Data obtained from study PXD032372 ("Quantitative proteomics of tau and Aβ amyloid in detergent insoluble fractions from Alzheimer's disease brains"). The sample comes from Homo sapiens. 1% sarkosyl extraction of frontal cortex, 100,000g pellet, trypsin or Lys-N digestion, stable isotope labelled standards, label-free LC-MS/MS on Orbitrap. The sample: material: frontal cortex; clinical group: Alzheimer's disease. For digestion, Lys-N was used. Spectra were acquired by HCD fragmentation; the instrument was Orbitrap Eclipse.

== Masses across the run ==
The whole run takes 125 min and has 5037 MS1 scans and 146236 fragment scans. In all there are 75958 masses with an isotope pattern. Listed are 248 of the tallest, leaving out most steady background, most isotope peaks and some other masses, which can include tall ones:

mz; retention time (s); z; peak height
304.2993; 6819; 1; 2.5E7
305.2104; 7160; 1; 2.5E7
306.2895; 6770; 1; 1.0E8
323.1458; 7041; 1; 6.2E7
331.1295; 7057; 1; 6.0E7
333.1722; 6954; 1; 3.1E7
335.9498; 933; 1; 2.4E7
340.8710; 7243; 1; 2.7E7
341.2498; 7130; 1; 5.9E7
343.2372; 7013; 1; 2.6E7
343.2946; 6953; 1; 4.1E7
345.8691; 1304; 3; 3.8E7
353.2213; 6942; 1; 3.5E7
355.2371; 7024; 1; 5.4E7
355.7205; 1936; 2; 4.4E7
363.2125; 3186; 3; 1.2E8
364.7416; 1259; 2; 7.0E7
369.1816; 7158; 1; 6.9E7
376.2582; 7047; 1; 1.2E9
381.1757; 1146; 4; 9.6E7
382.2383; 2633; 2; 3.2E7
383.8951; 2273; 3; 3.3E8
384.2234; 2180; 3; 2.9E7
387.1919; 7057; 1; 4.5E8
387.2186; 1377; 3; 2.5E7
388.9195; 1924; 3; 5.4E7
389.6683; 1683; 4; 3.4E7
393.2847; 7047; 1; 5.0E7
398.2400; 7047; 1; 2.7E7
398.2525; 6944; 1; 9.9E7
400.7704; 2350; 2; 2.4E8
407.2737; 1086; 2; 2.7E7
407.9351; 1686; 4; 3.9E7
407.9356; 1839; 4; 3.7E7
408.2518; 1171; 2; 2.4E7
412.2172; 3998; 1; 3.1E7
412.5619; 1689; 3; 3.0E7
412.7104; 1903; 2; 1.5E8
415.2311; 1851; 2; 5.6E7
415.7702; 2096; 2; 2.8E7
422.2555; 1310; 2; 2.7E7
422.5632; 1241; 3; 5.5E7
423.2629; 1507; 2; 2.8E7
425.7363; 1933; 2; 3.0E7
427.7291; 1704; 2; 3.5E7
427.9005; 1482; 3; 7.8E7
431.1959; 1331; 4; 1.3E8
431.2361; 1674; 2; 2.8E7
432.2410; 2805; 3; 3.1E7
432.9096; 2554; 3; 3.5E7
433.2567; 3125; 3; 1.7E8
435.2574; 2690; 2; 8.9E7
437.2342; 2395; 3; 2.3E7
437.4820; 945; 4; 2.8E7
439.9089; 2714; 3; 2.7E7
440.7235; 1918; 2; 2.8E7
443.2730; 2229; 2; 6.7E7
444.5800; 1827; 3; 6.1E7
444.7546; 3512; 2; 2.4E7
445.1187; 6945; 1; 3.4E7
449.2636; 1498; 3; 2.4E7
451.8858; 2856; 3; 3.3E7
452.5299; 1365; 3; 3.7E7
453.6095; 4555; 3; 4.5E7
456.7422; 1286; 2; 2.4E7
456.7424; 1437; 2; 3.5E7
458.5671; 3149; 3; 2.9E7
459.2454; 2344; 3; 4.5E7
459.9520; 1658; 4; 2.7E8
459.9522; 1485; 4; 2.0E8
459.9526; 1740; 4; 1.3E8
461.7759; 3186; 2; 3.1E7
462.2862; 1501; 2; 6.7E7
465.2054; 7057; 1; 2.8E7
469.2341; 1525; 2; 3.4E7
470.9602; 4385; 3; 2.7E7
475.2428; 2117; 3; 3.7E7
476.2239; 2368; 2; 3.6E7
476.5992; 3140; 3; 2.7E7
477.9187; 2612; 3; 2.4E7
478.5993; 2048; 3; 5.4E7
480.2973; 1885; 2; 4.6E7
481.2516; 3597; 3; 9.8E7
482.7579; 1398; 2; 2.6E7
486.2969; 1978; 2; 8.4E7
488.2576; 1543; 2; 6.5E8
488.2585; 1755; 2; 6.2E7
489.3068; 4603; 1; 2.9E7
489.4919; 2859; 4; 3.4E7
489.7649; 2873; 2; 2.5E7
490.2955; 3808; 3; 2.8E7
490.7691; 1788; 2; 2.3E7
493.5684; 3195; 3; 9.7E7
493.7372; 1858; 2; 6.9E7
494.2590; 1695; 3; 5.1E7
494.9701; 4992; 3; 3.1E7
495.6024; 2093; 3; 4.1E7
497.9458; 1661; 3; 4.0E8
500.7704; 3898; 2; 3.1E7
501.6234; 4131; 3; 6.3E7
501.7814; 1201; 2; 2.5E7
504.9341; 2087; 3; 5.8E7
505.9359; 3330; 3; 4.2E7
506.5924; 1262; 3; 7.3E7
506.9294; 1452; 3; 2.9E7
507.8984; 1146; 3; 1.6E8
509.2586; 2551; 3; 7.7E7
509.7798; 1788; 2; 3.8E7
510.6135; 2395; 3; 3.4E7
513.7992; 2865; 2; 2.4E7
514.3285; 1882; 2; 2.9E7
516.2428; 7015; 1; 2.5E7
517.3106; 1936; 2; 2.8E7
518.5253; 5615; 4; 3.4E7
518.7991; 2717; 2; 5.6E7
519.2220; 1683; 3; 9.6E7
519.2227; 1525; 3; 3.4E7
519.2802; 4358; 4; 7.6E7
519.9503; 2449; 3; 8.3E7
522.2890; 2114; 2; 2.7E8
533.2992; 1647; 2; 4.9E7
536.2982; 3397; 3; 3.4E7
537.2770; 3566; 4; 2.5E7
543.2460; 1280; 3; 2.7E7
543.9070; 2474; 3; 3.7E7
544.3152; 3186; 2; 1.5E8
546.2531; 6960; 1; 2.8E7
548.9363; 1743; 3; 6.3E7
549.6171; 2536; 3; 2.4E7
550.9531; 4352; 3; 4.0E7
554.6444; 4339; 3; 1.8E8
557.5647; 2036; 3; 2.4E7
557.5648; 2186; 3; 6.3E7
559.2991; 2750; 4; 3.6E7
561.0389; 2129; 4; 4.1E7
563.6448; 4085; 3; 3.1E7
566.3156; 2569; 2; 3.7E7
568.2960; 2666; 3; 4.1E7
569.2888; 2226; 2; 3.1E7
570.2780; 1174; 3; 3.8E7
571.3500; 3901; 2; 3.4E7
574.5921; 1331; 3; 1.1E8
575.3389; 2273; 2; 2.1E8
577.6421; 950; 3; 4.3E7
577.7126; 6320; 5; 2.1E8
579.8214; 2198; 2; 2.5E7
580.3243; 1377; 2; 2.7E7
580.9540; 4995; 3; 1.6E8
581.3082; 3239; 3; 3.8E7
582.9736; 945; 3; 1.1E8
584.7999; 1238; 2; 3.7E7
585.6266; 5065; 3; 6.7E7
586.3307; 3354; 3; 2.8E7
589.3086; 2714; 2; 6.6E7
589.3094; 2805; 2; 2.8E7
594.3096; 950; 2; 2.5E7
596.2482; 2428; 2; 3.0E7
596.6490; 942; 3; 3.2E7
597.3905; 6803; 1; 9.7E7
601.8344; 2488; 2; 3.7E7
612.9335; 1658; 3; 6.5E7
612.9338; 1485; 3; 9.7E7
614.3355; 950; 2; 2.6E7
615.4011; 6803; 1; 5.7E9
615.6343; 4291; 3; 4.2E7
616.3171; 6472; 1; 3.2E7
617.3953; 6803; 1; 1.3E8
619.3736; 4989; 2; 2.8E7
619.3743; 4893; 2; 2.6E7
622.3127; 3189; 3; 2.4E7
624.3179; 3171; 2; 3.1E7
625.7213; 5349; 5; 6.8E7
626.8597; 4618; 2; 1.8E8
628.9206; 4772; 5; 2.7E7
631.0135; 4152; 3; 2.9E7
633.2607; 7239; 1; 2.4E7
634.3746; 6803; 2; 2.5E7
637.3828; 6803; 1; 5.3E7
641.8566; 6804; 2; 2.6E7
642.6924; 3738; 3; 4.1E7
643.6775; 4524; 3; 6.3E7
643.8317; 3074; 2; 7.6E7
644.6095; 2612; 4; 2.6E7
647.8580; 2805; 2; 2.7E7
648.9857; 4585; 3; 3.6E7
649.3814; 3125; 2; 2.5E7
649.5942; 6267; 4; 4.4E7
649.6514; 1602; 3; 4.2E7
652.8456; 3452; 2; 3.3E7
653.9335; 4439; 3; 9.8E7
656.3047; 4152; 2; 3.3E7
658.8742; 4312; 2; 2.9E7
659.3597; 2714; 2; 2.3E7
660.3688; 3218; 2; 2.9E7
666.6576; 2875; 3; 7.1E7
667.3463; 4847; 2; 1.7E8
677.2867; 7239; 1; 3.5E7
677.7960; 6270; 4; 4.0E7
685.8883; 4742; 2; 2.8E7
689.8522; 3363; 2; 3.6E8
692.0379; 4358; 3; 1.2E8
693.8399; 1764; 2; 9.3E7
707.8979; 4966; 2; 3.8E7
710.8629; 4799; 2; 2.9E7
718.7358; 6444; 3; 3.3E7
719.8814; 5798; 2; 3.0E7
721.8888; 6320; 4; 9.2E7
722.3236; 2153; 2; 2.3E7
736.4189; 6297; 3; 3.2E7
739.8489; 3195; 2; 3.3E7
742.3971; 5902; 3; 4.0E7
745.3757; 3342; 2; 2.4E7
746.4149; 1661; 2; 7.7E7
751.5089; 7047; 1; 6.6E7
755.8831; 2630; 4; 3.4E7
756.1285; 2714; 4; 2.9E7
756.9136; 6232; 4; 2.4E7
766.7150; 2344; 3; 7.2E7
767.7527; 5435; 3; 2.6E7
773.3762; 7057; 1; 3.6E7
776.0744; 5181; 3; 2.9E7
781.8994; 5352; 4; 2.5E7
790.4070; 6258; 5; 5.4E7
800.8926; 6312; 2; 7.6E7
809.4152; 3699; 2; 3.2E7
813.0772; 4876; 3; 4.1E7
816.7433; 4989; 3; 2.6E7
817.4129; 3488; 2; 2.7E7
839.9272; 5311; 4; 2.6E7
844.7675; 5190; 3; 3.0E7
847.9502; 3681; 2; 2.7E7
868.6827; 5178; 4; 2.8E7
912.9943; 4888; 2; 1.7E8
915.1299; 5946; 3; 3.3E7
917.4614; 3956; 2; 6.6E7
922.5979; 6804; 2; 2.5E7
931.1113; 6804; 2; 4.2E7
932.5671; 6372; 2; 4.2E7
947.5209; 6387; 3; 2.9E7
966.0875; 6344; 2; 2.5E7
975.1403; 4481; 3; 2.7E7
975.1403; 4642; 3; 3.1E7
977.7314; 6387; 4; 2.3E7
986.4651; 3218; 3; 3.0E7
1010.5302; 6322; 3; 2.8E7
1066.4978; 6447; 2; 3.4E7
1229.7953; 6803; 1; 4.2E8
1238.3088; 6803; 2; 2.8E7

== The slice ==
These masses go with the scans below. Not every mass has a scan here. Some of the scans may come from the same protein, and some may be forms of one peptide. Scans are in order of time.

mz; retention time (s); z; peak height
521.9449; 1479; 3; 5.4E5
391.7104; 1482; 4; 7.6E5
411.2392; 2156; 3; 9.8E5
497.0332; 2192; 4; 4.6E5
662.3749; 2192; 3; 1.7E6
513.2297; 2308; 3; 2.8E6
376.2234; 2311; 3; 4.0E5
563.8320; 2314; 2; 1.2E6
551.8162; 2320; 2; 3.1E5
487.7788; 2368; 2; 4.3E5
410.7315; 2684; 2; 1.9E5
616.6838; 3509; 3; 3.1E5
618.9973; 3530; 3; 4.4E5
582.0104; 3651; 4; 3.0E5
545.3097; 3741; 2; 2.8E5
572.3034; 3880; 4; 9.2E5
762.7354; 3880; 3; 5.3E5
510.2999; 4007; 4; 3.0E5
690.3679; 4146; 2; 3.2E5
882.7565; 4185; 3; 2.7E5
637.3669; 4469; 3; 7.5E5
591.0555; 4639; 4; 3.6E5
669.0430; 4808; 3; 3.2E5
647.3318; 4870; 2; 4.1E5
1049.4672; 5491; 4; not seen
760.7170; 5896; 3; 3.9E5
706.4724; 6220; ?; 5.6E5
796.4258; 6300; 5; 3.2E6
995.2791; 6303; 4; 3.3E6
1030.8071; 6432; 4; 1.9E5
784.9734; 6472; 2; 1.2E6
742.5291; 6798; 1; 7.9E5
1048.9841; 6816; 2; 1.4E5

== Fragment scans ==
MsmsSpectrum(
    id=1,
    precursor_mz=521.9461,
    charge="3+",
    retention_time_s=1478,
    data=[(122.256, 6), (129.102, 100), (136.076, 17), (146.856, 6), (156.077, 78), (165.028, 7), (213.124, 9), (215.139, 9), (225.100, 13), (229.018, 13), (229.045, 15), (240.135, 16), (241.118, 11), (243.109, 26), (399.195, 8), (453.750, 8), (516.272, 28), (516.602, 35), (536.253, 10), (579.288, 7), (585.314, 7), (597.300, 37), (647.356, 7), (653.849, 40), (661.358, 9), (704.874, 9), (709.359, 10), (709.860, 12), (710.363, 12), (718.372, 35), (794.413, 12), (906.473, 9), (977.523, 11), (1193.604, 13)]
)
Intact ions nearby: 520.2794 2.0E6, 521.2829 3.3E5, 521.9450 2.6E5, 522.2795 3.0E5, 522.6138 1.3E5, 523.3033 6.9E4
Best hit: KELSEALTRHGVSH
Match probability: 0.99
Could also be: none found
Protein: Glycine--tRNA ligase (GARS1, P41250)
Explained peaks:
mz,ion
156.077,y1
215.139,int(LT)
225.100,y2-H2O
240.135,b2-H2O
241.118,b2-NH3
243.109,y2
399.195,y4
453.750,y8++
516.272,precursor-NH3+++
516.602,precursor-NH3+++ isotope
536.253,y5
597.300,y11++
653.849,y12++
661.358,b12++
704.874,b13++
709.359,y13-H2O++
709.860,y13-NH3++
710.363,y13-NH3++ isotope
718.372,y13++
906.473,y8
977.523,y9
1193.604,y11

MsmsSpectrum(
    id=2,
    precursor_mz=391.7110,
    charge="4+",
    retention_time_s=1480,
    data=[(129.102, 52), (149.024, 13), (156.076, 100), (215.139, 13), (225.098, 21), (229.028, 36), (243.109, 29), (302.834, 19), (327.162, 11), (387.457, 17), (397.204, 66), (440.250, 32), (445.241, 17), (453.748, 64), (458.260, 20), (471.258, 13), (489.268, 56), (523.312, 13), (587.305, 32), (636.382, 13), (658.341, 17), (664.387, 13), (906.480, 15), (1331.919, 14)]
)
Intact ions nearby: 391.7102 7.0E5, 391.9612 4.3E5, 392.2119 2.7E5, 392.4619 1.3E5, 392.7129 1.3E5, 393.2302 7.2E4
The same neutral mass as scan 1, in a different charge state and at about the same time. Shared peaks include that scan's y1, y2, y8 and y8++.
Best hit: KELSEALTRHGVSH
Match probability: 0.90
Could also be: none found
Protein: Glycine--tRNA ligase (GARS1, P41250)
Explained peaks:
mz,ion
156.076,y1
215.139,int(LT)
225.098,y2-H2O
243.109,y2
302.834,y8+++
387.457,precursor-NH3++++
397.204,y7++
440.250,b4-H2O
453.748,y8++
458.260,b4
489.268,y9++
587.305,b5
658.341,b6
906.480,y8

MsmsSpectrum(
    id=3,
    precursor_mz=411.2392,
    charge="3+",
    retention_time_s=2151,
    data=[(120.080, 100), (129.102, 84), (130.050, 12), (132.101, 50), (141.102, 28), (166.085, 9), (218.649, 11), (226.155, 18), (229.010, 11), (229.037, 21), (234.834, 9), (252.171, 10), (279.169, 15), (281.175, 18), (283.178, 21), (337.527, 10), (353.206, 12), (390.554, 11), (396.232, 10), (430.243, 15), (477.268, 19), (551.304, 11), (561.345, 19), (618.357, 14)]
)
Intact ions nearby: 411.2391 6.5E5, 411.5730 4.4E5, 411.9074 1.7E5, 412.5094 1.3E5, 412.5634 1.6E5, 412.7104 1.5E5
Best hit: KKLEDGPK(+57.02)FL
Match probability: 0.65
Could also be: none found
Protein: Elongation factor 1-alpha 1 (EEF1A1, P68104) (or a close relative), if the peptide is right
Explained peaks:
mz,ion
120.080,imm(F)
129.102,b2++
132.101,y1
279.169,y2
281.175,y4++
430.243,int(PK(+57.02)F)
477.268,b8++
561.345,y4
618.357,y5

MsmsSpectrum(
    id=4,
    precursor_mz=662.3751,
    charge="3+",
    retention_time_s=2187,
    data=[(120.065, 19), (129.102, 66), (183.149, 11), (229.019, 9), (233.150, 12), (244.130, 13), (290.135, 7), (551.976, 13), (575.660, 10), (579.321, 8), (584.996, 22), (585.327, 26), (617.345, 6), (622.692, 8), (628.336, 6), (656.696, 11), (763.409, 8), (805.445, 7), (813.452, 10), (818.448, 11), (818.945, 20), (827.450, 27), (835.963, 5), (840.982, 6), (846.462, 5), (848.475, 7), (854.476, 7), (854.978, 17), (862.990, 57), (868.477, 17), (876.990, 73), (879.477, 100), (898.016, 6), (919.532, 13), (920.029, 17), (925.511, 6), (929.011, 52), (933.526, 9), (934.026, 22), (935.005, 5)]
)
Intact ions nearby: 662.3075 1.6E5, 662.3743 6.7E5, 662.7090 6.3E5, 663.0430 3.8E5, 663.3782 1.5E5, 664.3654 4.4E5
Best hit: KVSQLQERTGRTAPTVIT
Match probability: 0.90
Could also be: none found
Protein: Phosphoglucomutase-1 (PGM1, P36871)
Explained peaks:
mz,ion
120.065,y1
233.150,y2
656.696,precursor-NH3+++
763.409,y14-NH3++
813.452,b7
818.448,b15-H2O++
818.945,b15-NH3++
827.450,b15++
835.963,y15++
868.477,b16-NH3++
876.990,b16++
879.477,y16++
929.011,y17++
933.526,b17++

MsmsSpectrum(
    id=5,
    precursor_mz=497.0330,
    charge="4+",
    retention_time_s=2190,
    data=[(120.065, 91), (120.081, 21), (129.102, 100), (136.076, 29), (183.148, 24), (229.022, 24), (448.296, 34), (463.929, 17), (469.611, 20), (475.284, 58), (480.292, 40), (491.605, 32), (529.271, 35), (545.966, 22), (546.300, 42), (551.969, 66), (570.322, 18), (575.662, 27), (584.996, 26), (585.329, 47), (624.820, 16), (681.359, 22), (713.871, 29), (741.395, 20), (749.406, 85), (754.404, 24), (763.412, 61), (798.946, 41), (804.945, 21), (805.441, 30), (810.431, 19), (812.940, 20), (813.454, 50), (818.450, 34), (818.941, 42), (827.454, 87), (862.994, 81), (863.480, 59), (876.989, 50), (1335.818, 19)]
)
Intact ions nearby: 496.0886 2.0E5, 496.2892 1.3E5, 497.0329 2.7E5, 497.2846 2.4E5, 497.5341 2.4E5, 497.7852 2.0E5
The same neutral mass as scan 4, in a different charge state and at about the same time. Recurring here: that scan's b7, b15++, b16++ and y1.
Best hit: KVSQLQERTGRTAPTVIT
Match probability: 0.60
Could also be: none found
Protein: Phosphoglucomutase-1 (PGM1, P36871), if the peptide is right
Explained peaks:
mz,ion
120.065,y1
551.969,b15+++
584.996,b16+++
585.329,b16+++ isotope
763.412,y14-NH3++
813.454,b7
818.450,b15-H2O++
818.941,b15-NH3++
827.454,b15++
876.989,b16++

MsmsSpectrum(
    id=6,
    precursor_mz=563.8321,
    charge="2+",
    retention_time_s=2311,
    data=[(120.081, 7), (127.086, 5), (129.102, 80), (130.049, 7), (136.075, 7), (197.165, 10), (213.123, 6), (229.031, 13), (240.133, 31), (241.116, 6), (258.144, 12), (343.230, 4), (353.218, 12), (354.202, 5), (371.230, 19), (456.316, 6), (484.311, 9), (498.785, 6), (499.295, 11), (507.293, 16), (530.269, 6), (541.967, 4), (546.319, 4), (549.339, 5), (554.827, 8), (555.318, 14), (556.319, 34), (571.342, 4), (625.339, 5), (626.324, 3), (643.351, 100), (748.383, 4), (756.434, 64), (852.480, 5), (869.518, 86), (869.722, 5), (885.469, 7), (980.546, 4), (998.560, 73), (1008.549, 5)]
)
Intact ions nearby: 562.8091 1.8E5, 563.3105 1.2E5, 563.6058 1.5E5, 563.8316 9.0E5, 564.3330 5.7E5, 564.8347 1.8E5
Best hit: KELLSGPNRL
Match probability: 0.99
Could also be: none found
Protein: Phosphoglucomutase-1 (PGM1, P36871)
Explained peaks:
mz,ion
240.133,b2-H2O
241.116,b2-NH3
258.144,b2
343.230,a3
353.218,b3-H2O
354.202,b3-NH3
371.230,b3
456.316,a4
484.311,b4
499.295,y4
554.827,precursor-H2O++
555.318,precursor-NH3++
556.319,y5
571.342,b5
625.339,y6-H2O
626.324,y6-NH3
643.351,y6
756.434,y7
869.518,y8
980.546,y9-H2O
998.560,y9

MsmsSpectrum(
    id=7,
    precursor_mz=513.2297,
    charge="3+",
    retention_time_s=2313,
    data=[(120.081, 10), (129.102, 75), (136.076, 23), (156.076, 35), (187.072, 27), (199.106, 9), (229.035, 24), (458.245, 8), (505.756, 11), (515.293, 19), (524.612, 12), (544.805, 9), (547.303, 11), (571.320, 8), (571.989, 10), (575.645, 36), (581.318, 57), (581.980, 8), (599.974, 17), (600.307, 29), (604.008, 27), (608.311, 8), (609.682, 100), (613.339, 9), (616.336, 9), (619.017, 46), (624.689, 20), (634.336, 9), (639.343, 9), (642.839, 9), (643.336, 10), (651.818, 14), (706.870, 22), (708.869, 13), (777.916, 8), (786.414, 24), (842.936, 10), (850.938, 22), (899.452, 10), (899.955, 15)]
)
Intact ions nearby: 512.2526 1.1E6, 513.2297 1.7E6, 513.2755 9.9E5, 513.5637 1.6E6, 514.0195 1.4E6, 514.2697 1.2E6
Best hit: unassigned

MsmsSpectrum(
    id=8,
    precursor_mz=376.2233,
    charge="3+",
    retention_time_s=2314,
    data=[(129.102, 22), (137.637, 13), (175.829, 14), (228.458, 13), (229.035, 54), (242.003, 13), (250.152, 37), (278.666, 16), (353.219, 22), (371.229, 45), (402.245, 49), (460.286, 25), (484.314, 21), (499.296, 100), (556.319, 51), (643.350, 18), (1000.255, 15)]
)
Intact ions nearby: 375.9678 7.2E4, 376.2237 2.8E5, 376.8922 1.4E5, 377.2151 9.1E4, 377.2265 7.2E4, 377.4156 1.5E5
The same neutral mass as scan 6, at another charge and at about the same time. The peaks in common include that scan's b3, b4, y4, y5 and y6.
Best hit: KELLSGPNRL
Match probability: 0.99
Could also be: none found
Protein: Phosphoglucomutase-1 (PGM1, P36871)
Explained peaks:
mz,ion
250.152,y4++
278.666,y5++
353.219,b3-H2O
371.229,b3
402.245,y3
484.314,b4
499.296,y4
556.319,y5
643.350,y6

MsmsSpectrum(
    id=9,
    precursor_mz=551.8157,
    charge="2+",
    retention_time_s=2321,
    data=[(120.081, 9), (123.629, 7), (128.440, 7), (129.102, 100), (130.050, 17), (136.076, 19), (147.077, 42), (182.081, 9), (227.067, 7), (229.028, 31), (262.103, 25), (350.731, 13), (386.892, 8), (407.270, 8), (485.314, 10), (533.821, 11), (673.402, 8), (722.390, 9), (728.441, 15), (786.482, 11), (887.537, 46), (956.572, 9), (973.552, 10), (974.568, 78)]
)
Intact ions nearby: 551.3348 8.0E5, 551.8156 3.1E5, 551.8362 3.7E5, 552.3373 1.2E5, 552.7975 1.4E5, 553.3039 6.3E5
Best hit: KVKSWVIDQ
Match probability: 0.90
Could also be: none found
Protein: Obg-like ATPase 1 (OLA1, Q9NTK5)
Explained peaks:
mz,ion
130.050,y1-NH3
147.077,y1
262.103,y2
728.441,b6
956.572,b8

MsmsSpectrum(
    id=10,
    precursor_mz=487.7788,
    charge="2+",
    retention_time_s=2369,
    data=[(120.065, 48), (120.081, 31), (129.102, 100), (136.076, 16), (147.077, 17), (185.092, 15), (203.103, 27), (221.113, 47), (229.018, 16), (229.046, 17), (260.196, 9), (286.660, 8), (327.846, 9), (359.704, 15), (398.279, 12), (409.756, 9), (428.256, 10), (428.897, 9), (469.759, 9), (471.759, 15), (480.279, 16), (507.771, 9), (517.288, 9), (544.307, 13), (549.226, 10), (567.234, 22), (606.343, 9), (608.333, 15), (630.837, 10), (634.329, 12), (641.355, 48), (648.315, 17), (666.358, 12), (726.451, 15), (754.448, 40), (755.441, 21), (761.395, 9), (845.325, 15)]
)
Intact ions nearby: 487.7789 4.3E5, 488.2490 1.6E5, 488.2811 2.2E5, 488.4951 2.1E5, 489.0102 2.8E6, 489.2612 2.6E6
Best hit: KAVVDAGITT
Match probability: 0.90
Could also be: none found
Protein: Protein PALS2 (PALS2, Q9NZW5)
Explained peaks:
mz,ion
120.065,y1
203.103,y2-H2O
221.113,y2
398.279,b4
428.256,b9++
641.355,b7
726.451,a8
754.448,b8

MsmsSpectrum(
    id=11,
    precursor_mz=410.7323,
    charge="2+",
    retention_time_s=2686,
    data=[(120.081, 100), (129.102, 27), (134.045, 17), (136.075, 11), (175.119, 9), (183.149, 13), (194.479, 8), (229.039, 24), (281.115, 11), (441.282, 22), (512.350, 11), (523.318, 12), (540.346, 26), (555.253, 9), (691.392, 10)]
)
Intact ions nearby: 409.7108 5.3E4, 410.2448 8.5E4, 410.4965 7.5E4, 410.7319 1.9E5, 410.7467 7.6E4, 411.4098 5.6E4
Best hit: KNVVVFD
Match probability: 0.80
Could also be: none found
Protein: Pre-mRNA-processing factor 19 (PRPF19, Q9UMS4), if the peptide is right
Explained peaks:
mz,ion
120.081,imm(F)
134.045,y1
281.115,y2
441.282,b4
523.318,b5-NH3
540.346,b5

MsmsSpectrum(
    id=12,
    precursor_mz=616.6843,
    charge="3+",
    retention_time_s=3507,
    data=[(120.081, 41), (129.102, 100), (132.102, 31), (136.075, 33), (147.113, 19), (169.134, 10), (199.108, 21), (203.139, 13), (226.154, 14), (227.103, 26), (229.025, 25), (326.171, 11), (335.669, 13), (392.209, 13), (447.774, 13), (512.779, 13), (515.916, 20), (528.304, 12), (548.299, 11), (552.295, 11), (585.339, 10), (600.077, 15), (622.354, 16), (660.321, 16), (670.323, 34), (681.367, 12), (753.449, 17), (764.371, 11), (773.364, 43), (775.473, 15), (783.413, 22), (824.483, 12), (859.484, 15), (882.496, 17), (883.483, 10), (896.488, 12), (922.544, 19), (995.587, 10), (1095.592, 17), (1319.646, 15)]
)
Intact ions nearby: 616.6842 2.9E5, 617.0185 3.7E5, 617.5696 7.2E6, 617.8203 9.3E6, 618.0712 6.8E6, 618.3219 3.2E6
Best hit: KFQEHIIQAPKPVEAI
Match probability: 0.99
Could also be: none found
Protein: Cysteine and histidine-rich domain-containing protein 1 (CHORDC1, Q9UHD1)
Explained peaks:
mz,ion
120.081,imm(F)
132.102,y1
203.139,y2
326.171,int(PVE)
335.669,b5++
392.209,b6++
512.779,b8++
528.304,y5
548.299,b9++
622.354,int(PKPVEA)
670.323,b5
753.449,y7
783.413,b6
824.483,y8
896.488,b7
1095.592,b9

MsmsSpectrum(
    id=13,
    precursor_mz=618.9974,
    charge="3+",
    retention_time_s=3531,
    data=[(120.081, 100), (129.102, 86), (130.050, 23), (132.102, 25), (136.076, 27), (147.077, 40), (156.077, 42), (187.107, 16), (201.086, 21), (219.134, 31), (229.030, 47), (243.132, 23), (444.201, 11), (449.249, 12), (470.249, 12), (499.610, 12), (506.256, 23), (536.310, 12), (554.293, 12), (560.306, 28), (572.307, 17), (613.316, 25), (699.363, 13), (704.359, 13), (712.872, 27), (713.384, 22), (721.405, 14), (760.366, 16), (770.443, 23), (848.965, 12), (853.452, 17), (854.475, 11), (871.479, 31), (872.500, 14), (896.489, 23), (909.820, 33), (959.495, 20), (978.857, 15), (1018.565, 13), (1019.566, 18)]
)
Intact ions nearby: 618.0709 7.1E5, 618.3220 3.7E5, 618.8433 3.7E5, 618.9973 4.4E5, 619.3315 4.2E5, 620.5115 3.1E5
Best hit: KEDKAPQVDVDKAVAEL
Match probability: 0.90
Could also be: none found
Protein: Glycine--tRNA ligase (GARS1, P41250)
Explained peaks:
mz,ion
132.102,y1
243.132,y2-H2O
506.256,b9++
554.293,b5-H2O
572.307,b5
613.316,b11++
704.359,b13-NH3++
712.872,b13++
853.452,b16-H2O++
896.489,b8
959.495,y9

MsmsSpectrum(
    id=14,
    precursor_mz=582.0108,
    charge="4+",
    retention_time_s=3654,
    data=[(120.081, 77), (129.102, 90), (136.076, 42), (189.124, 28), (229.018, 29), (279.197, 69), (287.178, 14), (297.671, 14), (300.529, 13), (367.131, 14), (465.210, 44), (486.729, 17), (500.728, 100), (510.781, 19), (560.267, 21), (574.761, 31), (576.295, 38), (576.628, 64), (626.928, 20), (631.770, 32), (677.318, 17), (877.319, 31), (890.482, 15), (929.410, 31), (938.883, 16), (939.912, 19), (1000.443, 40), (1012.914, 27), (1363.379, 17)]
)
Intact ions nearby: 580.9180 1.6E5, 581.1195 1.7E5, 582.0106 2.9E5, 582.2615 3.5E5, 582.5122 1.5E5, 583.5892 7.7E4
Best hit: KSGEHDFGAAFDGDGDRNM(+15.99)ILG
Match probability: 0.60
Could also be: none found
Protein: Phosphoglucomutase-1 (PGM1, P36871), if the peptide is right
Explained peaks:
mz,ion
120.081,imm(F)
189.124,y2
465.210,b9++
500.728,b10++
631.770,b12++
929.410,b9
938.883,b18++
1000.443,b10

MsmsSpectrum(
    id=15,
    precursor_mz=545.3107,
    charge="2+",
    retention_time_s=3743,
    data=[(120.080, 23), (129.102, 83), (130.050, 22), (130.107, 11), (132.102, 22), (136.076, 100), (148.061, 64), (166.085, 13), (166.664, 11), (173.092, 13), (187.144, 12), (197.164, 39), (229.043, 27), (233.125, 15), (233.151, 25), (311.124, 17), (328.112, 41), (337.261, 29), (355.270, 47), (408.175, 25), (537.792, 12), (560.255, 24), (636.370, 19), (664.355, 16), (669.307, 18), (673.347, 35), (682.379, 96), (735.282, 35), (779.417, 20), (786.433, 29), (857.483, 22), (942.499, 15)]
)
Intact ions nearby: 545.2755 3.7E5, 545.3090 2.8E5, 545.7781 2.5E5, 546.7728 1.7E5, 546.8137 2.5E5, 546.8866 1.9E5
Best hit: KSSEQILATL
Match probability: 0.90
Could also be: none found
Protein: Pre-mRNA-processing factor 19 (PRPF19, Q9UMS4)
Explained peaks:
mz,ion
132.102,y1
233.151,y2
673.347,b6
786.433,b7
857.483,b8
Looks chimeric with: KLLPDDPYE, charge 2, m/z 545.28; its peaks: y1 148.061, y2 311.124, b3 355.270, y3 408.175, b6 682.379, y6 735.282, b8 942.499

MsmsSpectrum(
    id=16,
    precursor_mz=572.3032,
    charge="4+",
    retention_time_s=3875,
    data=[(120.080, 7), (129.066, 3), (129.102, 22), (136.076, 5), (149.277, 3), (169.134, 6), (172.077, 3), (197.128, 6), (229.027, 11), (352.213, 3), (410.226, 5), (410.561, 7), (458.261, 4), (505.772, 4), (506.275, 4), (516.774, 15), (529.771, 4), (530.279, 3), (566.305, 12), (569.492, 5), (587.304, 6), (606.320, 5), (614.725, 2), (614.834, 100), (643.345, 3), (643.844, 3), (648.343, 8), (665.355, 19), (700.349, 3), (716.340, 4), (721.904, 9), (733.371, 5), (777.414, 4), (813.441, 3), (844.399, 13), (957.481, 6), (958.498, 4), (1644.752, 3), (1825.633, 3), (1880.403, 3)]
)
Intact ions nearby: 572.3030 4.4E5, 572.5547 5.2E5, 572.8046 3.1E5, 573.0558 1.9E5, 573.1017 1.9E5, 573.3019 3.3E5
Best hit: KSELEEQLTPVAEETRARLS
Match probability: 0.90
Could also be: none found
Protein: Apolipoprotein E (APOE, P02649)
Explained peaks:
mz,ion
169.134,int(PV-CO)
197.128,int(PV)
352.213,y6++
410.226,y11+++
410.561,y11+++ isotope
458.261,b4
516.774,y9++
529.771,b9++
566.305,y10++
587.304,b5
606.320,y11-NH3++
614.834,y11++
665.355,y12++
716.340,b6
721.904,y13++
777.414,y14-NH3++
844.399,b7
957.481,b8

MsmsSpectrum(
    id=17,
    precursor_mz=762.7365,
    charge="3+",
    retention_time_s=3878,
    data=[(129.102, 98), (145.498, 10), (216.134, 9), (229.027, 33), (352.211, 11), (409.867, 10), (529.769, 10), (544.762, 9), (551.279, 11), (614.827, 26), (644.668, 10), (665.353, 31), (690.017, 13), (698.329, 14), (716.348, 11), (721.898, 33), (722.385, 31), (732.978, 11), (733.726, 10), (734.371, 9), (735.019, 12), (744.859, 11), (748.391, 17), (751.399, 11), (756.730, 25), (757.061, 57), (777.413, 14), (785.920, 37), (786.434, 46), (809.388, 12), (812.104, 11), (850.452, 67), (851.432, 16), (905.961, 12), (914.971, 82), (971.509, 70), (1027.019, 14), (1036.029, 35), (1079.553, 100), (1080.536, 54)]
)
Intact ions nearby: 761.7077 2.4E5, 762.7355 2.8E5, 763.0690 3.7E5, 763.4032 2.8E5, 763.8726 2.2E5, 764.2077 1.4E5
The same neutral mass as scan 16, in a different charge state and at about the same time. The peaks in common include that scan's b6, b9++, y6++, y11++, y12++ and y13++.
Best hit: KSELEEQLTPVAEETRARLS
Match probability: 0.99
Could also be: none found
Protein: Apolipoprotein E (APOE, P02649)
Explained peaks:
mz,ion
216.134,b2
352.211,y6++
529.769,b9++
614.827,y11++
665.353,y12++
698.329,b6-H2O
716.348,b6
721.898,y13++
756.730,precursor-H2O+++
757.061,precursor-NH3+++
777.413,y14-NH3++
785.920,y14++
850.452,y15++
905.961,y16-H2O++
914.971,y16++
971.509,y17++
1027.019,y18-H2O++
1036.029,y18++
1079.553,y19++

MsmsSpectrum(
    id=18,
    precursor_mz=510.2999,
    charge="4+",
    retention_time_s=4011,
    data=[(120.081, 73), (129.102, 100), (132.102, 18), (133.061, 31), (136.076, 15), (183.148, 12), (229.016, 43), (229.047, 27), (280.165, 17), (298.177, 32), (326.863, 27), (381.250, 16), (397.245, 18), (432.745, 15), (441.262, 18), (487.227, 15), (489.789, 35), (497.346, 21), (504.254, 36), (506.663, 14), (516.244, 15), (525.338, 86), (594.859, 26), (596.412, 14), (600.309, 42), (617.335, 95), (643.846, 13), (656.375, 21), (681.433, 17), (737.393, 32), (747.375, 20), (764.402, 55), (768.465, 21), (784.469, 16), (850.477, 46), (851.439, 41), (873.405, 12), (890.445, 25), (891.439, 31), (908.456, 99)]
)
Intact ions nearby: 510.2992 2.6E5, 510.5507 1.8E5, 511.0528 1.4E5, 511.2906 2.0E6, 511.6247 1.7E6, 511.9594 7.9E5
Best hit: KKGGDGIKPPPIIGRFGTSL
Match probability: 0.90
Could also be: none found
Protein: Obg-like ATPase 1 (OLA1, Q9NTK5)
Explained peaks:
mz,ion
120.081,imm(F)
129.102,b2++
132.102,y1
326.863,b10+++
381.250,int(PIIG)
432.745,b9-NH3++
441.262,b9++
489.789,b10++
594.859,b12++
656.375,b7
737.393,y7
784.469,b8
850.477,y8
Looks chimeric with: KVPSLVGSFIRSQN, charge 3, m/z 511.29; its peaks: y1 133.061, y4 504.254, b5 525.338, y5 617.335, b7 681.433, y6 764.402, b8 768.465, y7 851.439, y8 908.456

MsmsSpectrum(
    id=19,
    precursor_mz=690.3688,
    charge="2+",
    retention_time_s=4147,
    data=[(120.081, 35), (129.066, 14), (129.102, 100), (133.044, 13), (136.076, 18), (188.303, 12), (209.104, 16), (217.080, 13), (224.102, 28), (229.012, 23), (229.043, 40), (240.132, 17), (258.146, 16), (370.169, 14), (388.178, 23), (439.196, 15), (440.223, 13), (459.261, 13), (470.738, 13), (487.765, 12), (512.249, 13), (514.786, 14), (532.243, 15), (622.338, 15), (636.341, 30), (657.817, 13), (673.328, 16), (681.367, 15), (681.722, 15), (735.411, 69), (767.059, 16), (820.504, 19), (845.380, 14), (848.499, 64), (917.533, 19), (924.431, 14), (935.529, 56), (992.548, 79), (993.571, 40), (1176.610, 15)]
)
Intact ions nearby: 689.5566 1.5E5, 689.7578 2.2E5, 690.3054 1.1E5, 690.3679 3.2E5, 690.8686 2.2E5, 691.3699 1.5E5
Best hit: (+42.01)-SGPRPVVLSGPSGAG
Match probability: 0.90
Could also be: none found
Protein: Guanylate kinase (GUK1, Q16774)
Explained peaks:
mz,ion
129.066,y2-H2O
370.169,y5-H2O
388.178,y5
440.223,b4
459.261,b9-H2O++
487.765,b10-H2O++
532.243,y7
636.341,b6
681.367,precursor-H2O++
735.411,b7
820.504,a8
848.499,b8
917.533,b9-H2O
935.529,b9
992.548,b10

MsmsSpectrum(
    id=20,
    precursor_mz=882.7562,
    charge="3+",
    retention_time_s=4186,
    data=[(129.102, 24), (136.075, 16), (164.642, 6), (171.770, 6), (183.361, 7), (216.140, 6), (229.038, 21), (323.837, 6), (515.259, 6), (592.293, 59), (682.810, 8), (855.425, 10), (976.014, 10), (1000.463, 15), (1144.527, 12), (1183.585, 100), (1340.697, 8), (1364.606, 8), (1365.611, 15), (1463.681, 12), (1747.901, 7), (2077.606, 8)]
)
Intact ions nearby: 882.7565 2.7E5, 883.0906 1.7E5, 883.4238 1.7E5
Best hit: KAENNSEVGASGYGVPGPTWDRGANL
Match probability: 0.60
Could also be: none found
Protein: ATP-dependent RNA helicase A (DHX9, Q08211), if the peptide is right
Explained peaks:
mz,ion
136.075,imm(Y)
515.259,y9++
592.293,y11++
682.810,b14++
1000.463,b10
1144.527,b12
1183.585,y11
1364.606,b14
1463.681,b15

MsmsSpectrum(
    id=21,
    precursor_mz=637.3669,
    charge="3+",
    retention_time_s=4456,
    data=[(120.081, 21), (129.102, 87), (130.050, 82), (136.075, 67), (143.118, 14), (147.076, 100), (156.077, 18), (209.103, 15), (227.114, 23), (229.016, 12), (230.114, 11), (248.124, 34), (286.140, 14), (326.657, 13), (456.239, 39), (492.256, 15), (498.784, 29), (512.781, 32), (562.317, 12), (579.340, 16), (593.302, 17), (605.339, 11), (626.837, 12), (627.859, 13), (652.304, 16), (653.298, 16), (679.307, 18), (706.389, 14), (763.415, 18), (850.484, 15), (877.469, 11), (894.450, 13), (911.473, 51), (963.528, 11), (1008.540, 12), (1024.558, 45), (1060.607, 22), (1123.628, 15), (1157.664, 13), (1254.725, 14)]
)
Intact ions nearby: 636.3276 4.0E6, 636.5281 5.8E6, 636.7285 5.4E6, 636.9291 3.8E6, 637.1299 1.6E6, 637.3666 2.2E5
Best hit: KGGDGIKPPPIIGRFGTSL
Match probability: 0.60
Could also be: none found
Protein: Obg-like ATPase 1 (OLA1, Q9NTK5), if the peptide is right
Explained peaks:
mz,ion
120.081,imm(F)
579.340,y11++
627.859,y12++
850.484,b9
1060.607,b11
1157.664,y11
1254.725,y12

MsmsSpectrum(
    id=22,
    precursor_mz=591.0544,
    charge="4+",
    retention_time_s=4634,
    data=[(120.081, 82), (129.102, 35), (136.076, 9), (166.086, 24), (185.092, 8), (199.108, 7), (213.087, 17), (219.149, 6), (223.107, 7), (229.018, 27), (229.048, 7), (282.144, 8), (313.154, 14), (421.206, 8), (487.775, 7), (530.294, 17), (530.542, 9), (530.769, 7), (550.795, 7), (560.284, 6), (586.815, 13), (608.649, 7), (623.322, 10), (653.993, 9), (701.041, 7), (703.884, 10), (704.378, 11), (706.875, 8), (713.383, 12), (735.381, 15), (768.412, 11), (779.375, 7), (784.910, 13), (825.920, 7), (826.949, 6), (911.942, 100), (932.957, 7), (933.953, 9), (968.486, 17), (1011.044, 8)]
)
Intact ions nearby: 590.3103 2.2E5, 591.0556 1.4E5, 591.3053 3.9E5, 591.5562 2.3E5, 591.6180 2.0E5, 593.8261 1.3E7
Best hit: KYRQQGRNYIVEDGDIIFF
Match probability: 0.90
Could also be: none found
Protein: Obg-like ATPase 1 (OLA1, Q9NTK5)
Explained peaks:
mz,ion
120.081,imm(F)
136.076,imm(Y)
166.086,y1
313.154,y2
703.884,b11++
704.378,b5
768.412,b12++
825.920,b13++
911.942,b15++
968.486,b16++

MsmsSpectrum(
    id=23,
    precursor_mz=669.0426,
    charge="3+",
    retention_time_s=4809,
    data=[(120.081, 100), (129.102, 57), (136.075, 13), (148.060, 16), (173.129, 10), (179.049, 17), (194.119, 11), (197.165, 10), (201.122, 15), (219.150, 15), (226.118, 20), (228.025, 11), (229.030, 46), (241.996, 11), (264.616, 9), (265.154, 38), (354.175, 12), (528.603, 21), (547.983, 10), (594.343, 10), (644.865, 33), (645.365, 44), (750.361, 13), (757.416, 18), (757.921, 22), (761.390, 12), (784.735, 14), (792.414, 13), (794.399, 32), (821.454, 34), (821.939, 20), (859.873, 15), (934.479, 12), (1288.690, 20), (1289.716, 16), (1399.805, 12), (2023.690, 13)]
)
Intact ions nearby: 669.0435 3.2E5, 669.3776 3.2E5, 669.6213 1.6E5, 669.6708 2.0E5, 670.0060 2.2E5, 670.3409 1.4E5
Best hit: KILPSYRDTITPQQVFV
Match probability: 0.90
Could also be: none found
Protein: Protein PALS2 (PALS2, Q9NZW5)
Explained peaks:
mz,ion
120.081,imm(F)
136.075,imm(Y)
265.154,y2
354.175,int(PQQ)
594.343,b10++
644.865,b11++
645.365,b11++ isotope
757.416,b13++
757.921,b13++ isotope
821.454,b14++

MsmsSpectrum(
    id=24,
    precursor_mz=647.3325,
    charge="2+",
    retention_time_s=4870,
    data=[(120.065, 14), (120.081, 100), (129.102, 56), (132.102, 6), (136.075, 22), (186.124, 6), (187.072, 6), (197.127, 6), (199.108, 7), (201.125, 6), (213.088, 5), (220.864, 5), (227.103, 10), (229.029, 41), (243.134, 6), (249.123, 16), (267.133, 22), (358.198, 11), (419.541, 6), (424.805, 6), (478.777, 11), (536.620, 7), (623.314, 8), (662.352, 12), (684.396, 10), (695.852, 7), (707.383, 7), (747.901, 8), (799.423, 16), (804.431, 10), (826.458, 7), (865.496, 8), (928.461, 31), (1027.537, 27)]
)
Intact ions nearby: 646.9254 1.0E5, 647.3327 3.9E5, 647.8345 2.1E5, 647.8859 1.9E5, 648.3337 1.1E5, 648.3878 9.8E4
Best hit: KELEALDEVFT
Match probability: 0.99
Could also be: none found
Protein: Neudesin (NENF, Q9UMX5)
Explained peaks:
mz,ion
120.065,y1
120.081,imm(F)
243.134,int(EL)
249.123,y2-H2O
267.133,y2
684.396,b6
799.423,b7
928.461,b8
1027.537,b9

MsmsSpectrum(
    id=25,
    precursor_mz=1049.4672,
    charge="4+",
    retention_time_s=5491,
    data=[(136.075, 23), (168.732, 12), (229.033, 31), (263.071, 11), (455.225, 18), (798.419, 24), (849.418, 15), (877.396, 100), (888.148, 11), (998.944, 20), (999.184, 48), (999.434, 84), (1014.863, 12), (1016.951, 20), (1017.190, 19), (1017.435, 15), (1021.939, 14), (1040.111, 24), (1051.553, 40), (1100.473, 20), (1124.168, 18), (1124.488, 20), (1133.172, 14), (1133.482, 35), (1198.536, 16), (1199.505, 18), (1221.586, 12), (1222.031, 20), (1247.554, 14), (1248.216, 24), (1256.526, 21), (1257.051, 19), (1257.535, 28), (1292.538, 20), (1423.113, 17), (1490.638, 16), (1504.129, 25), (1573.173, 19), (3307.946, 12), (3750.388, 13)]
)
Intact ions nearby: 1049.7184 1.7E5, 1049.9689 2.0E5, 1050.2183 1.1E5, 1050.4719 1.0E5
Best hit: (+42.01)-ALLC(+57.02)YNRGC(+57.02)GQRFDPETNSDDAC(+57.02)TYHPGVPVFHDAL
Match probability: 0.60
Could also be: none found
Protein: Cysteine and histidine-rich domain-containing protein 1 (CHORDC1, Q9UHD1), if the peptide is right
Explained peaks:
mz,ion
136.075,imm(Y)
455.225,y4
798.419,y7
877.396,b14++
1051.553,y10
1133.172,b29+++
1133.482,b9-NH3
1198.536,b31+++
1247.554,b32+++
1256.526,b21++
1504.129,b25++

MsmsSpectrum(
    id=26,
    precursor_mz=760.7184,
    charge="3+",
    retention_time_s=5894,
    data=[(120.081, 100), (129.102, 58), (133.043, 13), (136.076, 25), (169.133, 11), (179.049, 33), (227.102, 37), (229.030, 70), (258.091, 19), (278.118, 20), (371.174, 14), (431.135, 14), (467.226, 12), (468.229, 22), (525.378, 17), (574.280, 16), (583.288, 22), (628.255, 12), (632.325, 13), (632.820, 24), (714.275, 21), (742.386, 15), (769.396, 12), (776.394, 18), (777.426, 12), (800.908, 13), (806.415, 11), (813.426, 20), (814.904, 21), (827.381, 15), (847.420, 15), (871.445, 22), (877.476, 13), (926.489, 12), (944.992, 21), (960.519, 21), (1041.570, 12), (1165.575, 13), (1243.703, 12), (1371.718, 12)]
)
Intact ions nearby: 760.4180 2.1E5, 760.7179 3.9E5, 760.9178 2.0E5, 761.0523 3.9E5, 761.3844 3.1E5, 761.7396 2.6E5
Best hit: KGLLLSC(+57.02)IEDKNPC(+57.02)IFFEP
Match probability: 0.90
Could also be: none found
Protein: 2-oxoisovalerate dehydrogenase subunit beta, mitochondrial (BCKDHB, P21953)
Explained peaks:
mz,ion
120.081,imm(F)
133.043,imm(C(cam))
227.102,y2-H2O
371.174,int(PC(+57.02)I)
814.904,b14++
871.445,b15++
1371.718,b12

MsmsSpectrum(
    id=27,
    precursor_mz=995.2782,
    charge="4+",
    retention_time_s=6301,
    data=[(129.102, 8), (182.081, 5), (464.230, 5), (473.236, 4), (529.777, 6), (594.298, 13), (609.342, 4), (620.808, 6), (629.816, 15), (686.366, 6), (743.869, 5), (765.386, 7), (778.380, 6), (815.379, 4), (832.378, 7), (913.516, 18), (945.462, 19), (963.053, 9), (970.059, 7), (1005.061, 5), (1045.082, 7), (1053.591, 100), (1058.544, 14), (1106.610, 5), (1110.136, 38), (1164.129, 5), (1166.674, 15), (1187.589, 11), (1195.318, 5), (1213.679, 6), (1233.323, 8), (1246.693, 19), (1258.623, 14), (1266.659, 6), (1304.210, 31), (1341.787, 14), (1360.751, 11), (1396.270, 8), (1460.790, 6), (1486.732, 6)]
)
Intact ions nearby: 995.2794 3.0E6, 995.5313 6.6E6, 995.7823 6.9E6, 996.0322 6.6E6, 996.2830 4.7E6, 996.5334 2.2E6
Best hit: KDGNASGTTLLEALDC(+57.02)ILPPTRPTDKPLRLPLQDVY
Match probability: 0.90
Could also be: none found
Protein: Elongation factor 1-alpha 1 (EEF1A1, P68104) (or a close relative)
Explained peaks:
mz,ion
182.081,y1
464.230,b10-H2O++
473.236,b10++
529.777,b11++
594.298,b12++
620.808,b13-H2O++
629.816,b13++
686.366,b14++
743.869,b15++
815.379,b16-NH3++
832.378,b9
945.462,b10
1005.061,y17++
1045.082,y18-NH3++
1053.591,y18++
1058.544,b11
1110.136,y19++
1166.674,y20++
1187.589,b12
1213.679,y10
1233.323,b34+++
1246.693,y21++
1258.623,b13
1304.210,y22++
1341.787,y11
1360.751,y23++
1396.270,y24++
1460.790,y25++
1486.732,b15

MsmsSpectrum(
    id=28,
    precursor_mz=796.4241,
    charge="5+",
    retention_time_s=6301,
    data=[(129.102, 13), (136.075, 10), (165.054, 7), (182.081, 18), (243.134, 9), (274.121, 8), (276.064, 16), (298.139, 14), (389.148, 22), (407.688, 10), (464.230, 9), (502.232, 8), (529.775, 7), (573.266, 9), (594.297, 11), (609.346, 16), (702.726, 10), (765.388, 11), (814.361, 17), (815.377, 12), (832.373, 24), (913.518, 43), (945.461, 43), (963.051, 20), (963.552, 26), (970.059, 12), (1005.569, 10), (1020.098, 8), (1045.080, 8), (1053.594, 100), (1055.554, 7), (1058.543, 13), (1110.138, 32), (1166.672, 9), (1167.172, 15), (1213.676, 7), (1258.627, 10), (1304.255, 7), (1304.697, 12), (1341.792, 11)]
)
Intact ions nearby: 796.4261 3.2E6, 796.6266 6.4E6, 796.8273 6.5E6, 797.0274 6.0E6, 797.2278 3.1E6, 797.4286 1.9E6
The same neutral mass as scan 27, in a different charge state and at about the same time. Shared peaks include that scan's b12++, b13, y1, y10, y11, y18++, y19++ and y20++.
Best hit: KDGNASGTTLLEALDC(+57.02)ILPPTRPTDKPLRLPLQDVY
Match probability: 0.90
Could also be: none found
Protein: Elongation factor 1-alpha 1 (EEF1A1, P68104) (or a close relative)
Explained peaks:
mz,ion
136.075,imm(Y)
182.081,y1
243.134,int(LE)
274.121,int(C(+57.02)I)
276.064,int(DC(+57.02))
389.148,int(LDC(+57.02))
407.688,b9-H2O++
464.230,b10-H2O++
502.232,int(LDC(+57.02)I)
529.775,b11++
573.266,b6
594.297,b12++
702.726,y18+++
814.361,b9-H2O
815.377,b16-NH3++
832.373,b9
945.461,b10
1045.080,y18-NH3++
1053.594,y18++
1058.543,b11
1110.138,y19++
1166.672,y20++
1167.172,y20++ isotope
1213.676,y10
1258.627,b13
1341.792,y11

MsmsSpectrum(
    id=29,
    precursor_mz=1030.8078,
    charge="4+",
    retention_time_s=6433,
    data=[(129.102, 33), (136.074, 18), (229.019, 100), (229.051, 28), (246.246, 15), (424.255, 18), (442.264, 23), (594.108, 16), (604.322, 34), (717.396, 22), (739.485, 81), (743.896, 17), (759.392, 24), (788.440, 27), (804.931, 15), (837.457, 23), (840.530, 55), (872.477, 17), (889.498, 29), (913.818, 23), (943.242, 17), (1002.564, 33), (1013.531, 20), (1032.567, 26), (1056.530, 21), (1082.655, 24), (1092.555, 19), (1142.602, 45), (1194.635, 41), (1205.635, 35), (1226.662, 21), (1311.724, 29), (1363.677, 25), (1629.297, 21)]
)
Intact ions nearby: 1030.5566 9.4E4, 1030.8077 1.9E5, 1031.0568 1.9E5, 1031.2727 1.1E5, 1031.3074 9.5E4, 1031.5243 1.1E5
Best hit: KAIEPPPLDAVIEAEHTLRELDALDANDELTPLGRILA isolated at M+1
Match probability: 0.60
Could also be: none found
Protein: ATP-dependent RNA helicase A (DHX9, Q08211), if the peptide is right
Explained peaks:
mz,ion
424.255,b4-H2O
442.264,b4
739.485,y7
840.530,y8
1032.567,b10
1082.655,y10
1226.662,y34+++
1311.724,y12

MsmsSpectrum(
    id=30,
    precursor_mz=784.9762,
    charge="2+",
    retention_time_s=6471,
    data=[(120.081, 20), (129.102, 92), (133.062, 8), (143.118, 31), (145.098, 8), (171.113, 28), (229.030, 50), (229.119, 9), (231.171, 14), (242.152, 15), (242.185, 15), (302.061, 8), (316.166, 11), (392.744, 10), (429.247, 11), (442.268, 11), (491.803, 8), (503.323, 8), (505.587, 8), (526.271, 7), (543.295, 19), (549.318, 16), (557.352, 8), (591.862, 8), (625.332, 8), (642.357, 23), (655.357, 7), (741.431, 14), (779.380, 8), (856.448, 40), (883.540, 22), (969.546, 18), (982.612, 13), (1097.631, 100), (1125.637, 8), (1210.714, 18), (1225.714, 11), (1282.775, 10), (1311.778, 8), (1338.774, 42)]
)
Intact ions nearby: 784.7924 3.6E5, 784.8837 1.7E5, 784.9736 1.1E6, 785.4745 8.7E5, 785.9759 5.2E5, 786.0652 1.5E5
Best hit: KIPAFLNVVDIAGLV
Match probability: 0.99
Could also be: none found
Protein: Obg-like ATPase 1 (OLA1, Q9NTK5)
Explained peaks:
mz,ion
120.081,imm(F)
231.171,y2
242.185,b2
316.166,int(PAF)
392.744,b7++
429.247,int(IPAF)
442.268,b8++
491.803,b9++
549.318,b10++
557.352,b5
642.357,int(PAFLNV)
883.540,b8
982.612,b9
1097.631,b10
1210.714,b11
1338.774,b13

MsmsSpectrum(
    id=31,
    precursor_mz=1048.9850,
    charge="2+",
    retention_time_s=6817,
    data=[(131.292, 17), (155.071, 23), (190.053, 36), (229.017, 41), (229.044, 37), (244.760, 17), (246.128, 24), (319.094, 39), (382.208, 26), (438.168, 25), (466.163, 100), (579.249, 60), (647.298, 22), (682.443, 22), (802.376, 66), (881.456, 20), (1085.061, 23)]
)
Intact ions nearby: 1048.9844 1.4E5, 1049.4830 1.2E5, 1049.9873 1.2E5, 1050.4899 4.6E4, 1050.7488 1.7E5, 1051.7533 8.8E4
Best hit: (+42.01)-M(+15.99)EFLLGNPFSTPVGQC(+57.02)LE
Match probability: 0.90
Could also be: none found
Protein: TOM1-like protein 2 (TOM1L2, Q6ZVM7)
Explained peaks:
mz,ion
190.053,b1
319.094,b2
382.208,int(LGNP)
438.168,a3
466.163,b3
579.249,b4
802.376,y7

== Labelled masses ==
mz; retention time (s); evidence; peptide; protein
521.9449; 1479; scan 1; KELSEALTRHGVSH; GARS1
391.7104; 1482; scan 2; KELSEALTRHGVSH; GARS1
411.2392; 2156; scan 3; KKLEDGPK(+57.02)FL (uncertain); EEF1A1 (or a close relative), if the peptide is right
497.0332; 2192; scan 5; KVSQLQERTGRTAPTVIT (uncertain); PGM1, if the peptide is right
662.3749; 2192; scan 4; KVSQLQERTGRTAPTVIT; PGM1
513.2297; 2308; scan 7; no label; -
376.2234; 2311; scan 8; KELLSGPNRL; PGM1
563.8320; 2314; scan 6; KELLSGPNRL; PGM1
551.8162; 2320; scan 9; KVKSWVIDQ; OLA1
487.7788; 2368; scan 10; KAVVDAGITT; PALS2
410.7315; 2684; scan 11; KNVVVFD (uncertain); PRPF19, if the peptide is right
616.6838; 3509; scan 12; KFQEHIIQAPKPVEAI; CHORDC1
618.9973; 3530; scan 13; KEDKAPQVDVDKAVAEL; GARS1
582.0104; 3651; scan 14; KSGEHDFGAAFDGDGDRNM(+15.99)ILG (uncertain); PGM1, if the peptide is right
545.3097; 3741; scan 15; KSSEQILATL; PRPF19
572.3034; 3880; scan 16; KSELEEQLTPVAEETRARLS; APOE
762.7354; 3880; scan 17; KSELEEQLTPVAEETRARLS; APOE
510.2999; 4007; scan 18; KKGGDGIKPPPIIGRFGTSL; OLA1
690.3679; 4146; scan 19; (+42.01)-SGPRPVVLSGPSGAG; GUK1
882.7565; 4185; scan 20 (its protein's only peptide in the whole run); KAENNSEVGASGYGVPGPTWDRGANL (uncertain); DHX9, if the peptide is right (rests on one peptide)
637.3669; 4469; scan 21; KGGDGIKPPPIIGRFGTSL (uncertain); OLA1, if the peptide is right
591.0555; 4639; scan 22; KYRQQGRNYIVEDGDIIFF; OLA1
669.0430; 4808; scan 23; KILPSYRDTITPQQVFV; PALS2
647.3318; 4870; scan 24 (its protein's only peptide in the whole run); KELEALDEVFT; NENF (rests on one peptide)
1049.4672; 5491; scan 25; (+42.01)-ALLC(+57.02)YNRGC(+57.02)GQRFDPETNSDDAC(+57.02)TYHPGVPVFHDAL (uncertain); CHORDC1, if the peptide is right
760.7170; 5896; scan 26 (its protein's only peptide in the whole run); KGLLLSC(+57.02)IEDKNPC(+57.02)IFFEP; BCKDHB (rests on one peptide)
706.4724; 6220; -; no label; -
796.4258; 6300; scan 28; KDGNASGTTLLEALDC(+57.02)ILPPTRPTDKPLRLPLQDVY; EEF1A1 (or a close relative)
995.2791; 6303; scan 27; KDGNASGTTLLEALDC(+57.02)ILPPTRPTDKPLRLPLQDVY; EEF1A1 (or a close relative)
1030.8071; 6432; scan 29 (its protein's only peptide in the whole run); KAIEPPPLDAVIEAEHTLRELDALDANDELTPLGRILA isolated at M+1 (uncertain); DHX9, if the peptide is right (rests on one peptide)
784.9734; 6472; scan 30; KIPAFLNVVDIAGLV; OLA1
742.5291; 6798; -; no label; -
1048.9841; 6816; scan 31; (+42.01)-M(+15.99)EFLLGNPFSTPVGQC(+57.02)LE; TOM1L2

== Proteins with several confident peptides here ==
- Scans 1, 2 and 13: 2 peptides of Glycine--tRNA ligase (GARS1, P41250). These scans cover residues 82-98 and 632-645 of its 739 residues.
- Scans 4, 6 and 8: 2 peptides of Phosphoglucomutase-1 (PGM1, P36871). These scans cover residues 209-218 and 545-562 of its 562 residues. Scans 5 and 14 may belong here too.
- Scans 9, 18, 22 and 30: 4 peptides of Obg-like ATPase 1 (OLA1, Q9NTK5). These scans cover residues 4-23, 83-97, 188-196 and 367-385 of its 396 residues. Scan 21 may belong here too.
- Scans 10 and 23: 2 peptides of Protein PALS2 (PALS2, Q9NZW5). These scans cover residues 204-220 and 469-478 of its 540 residues.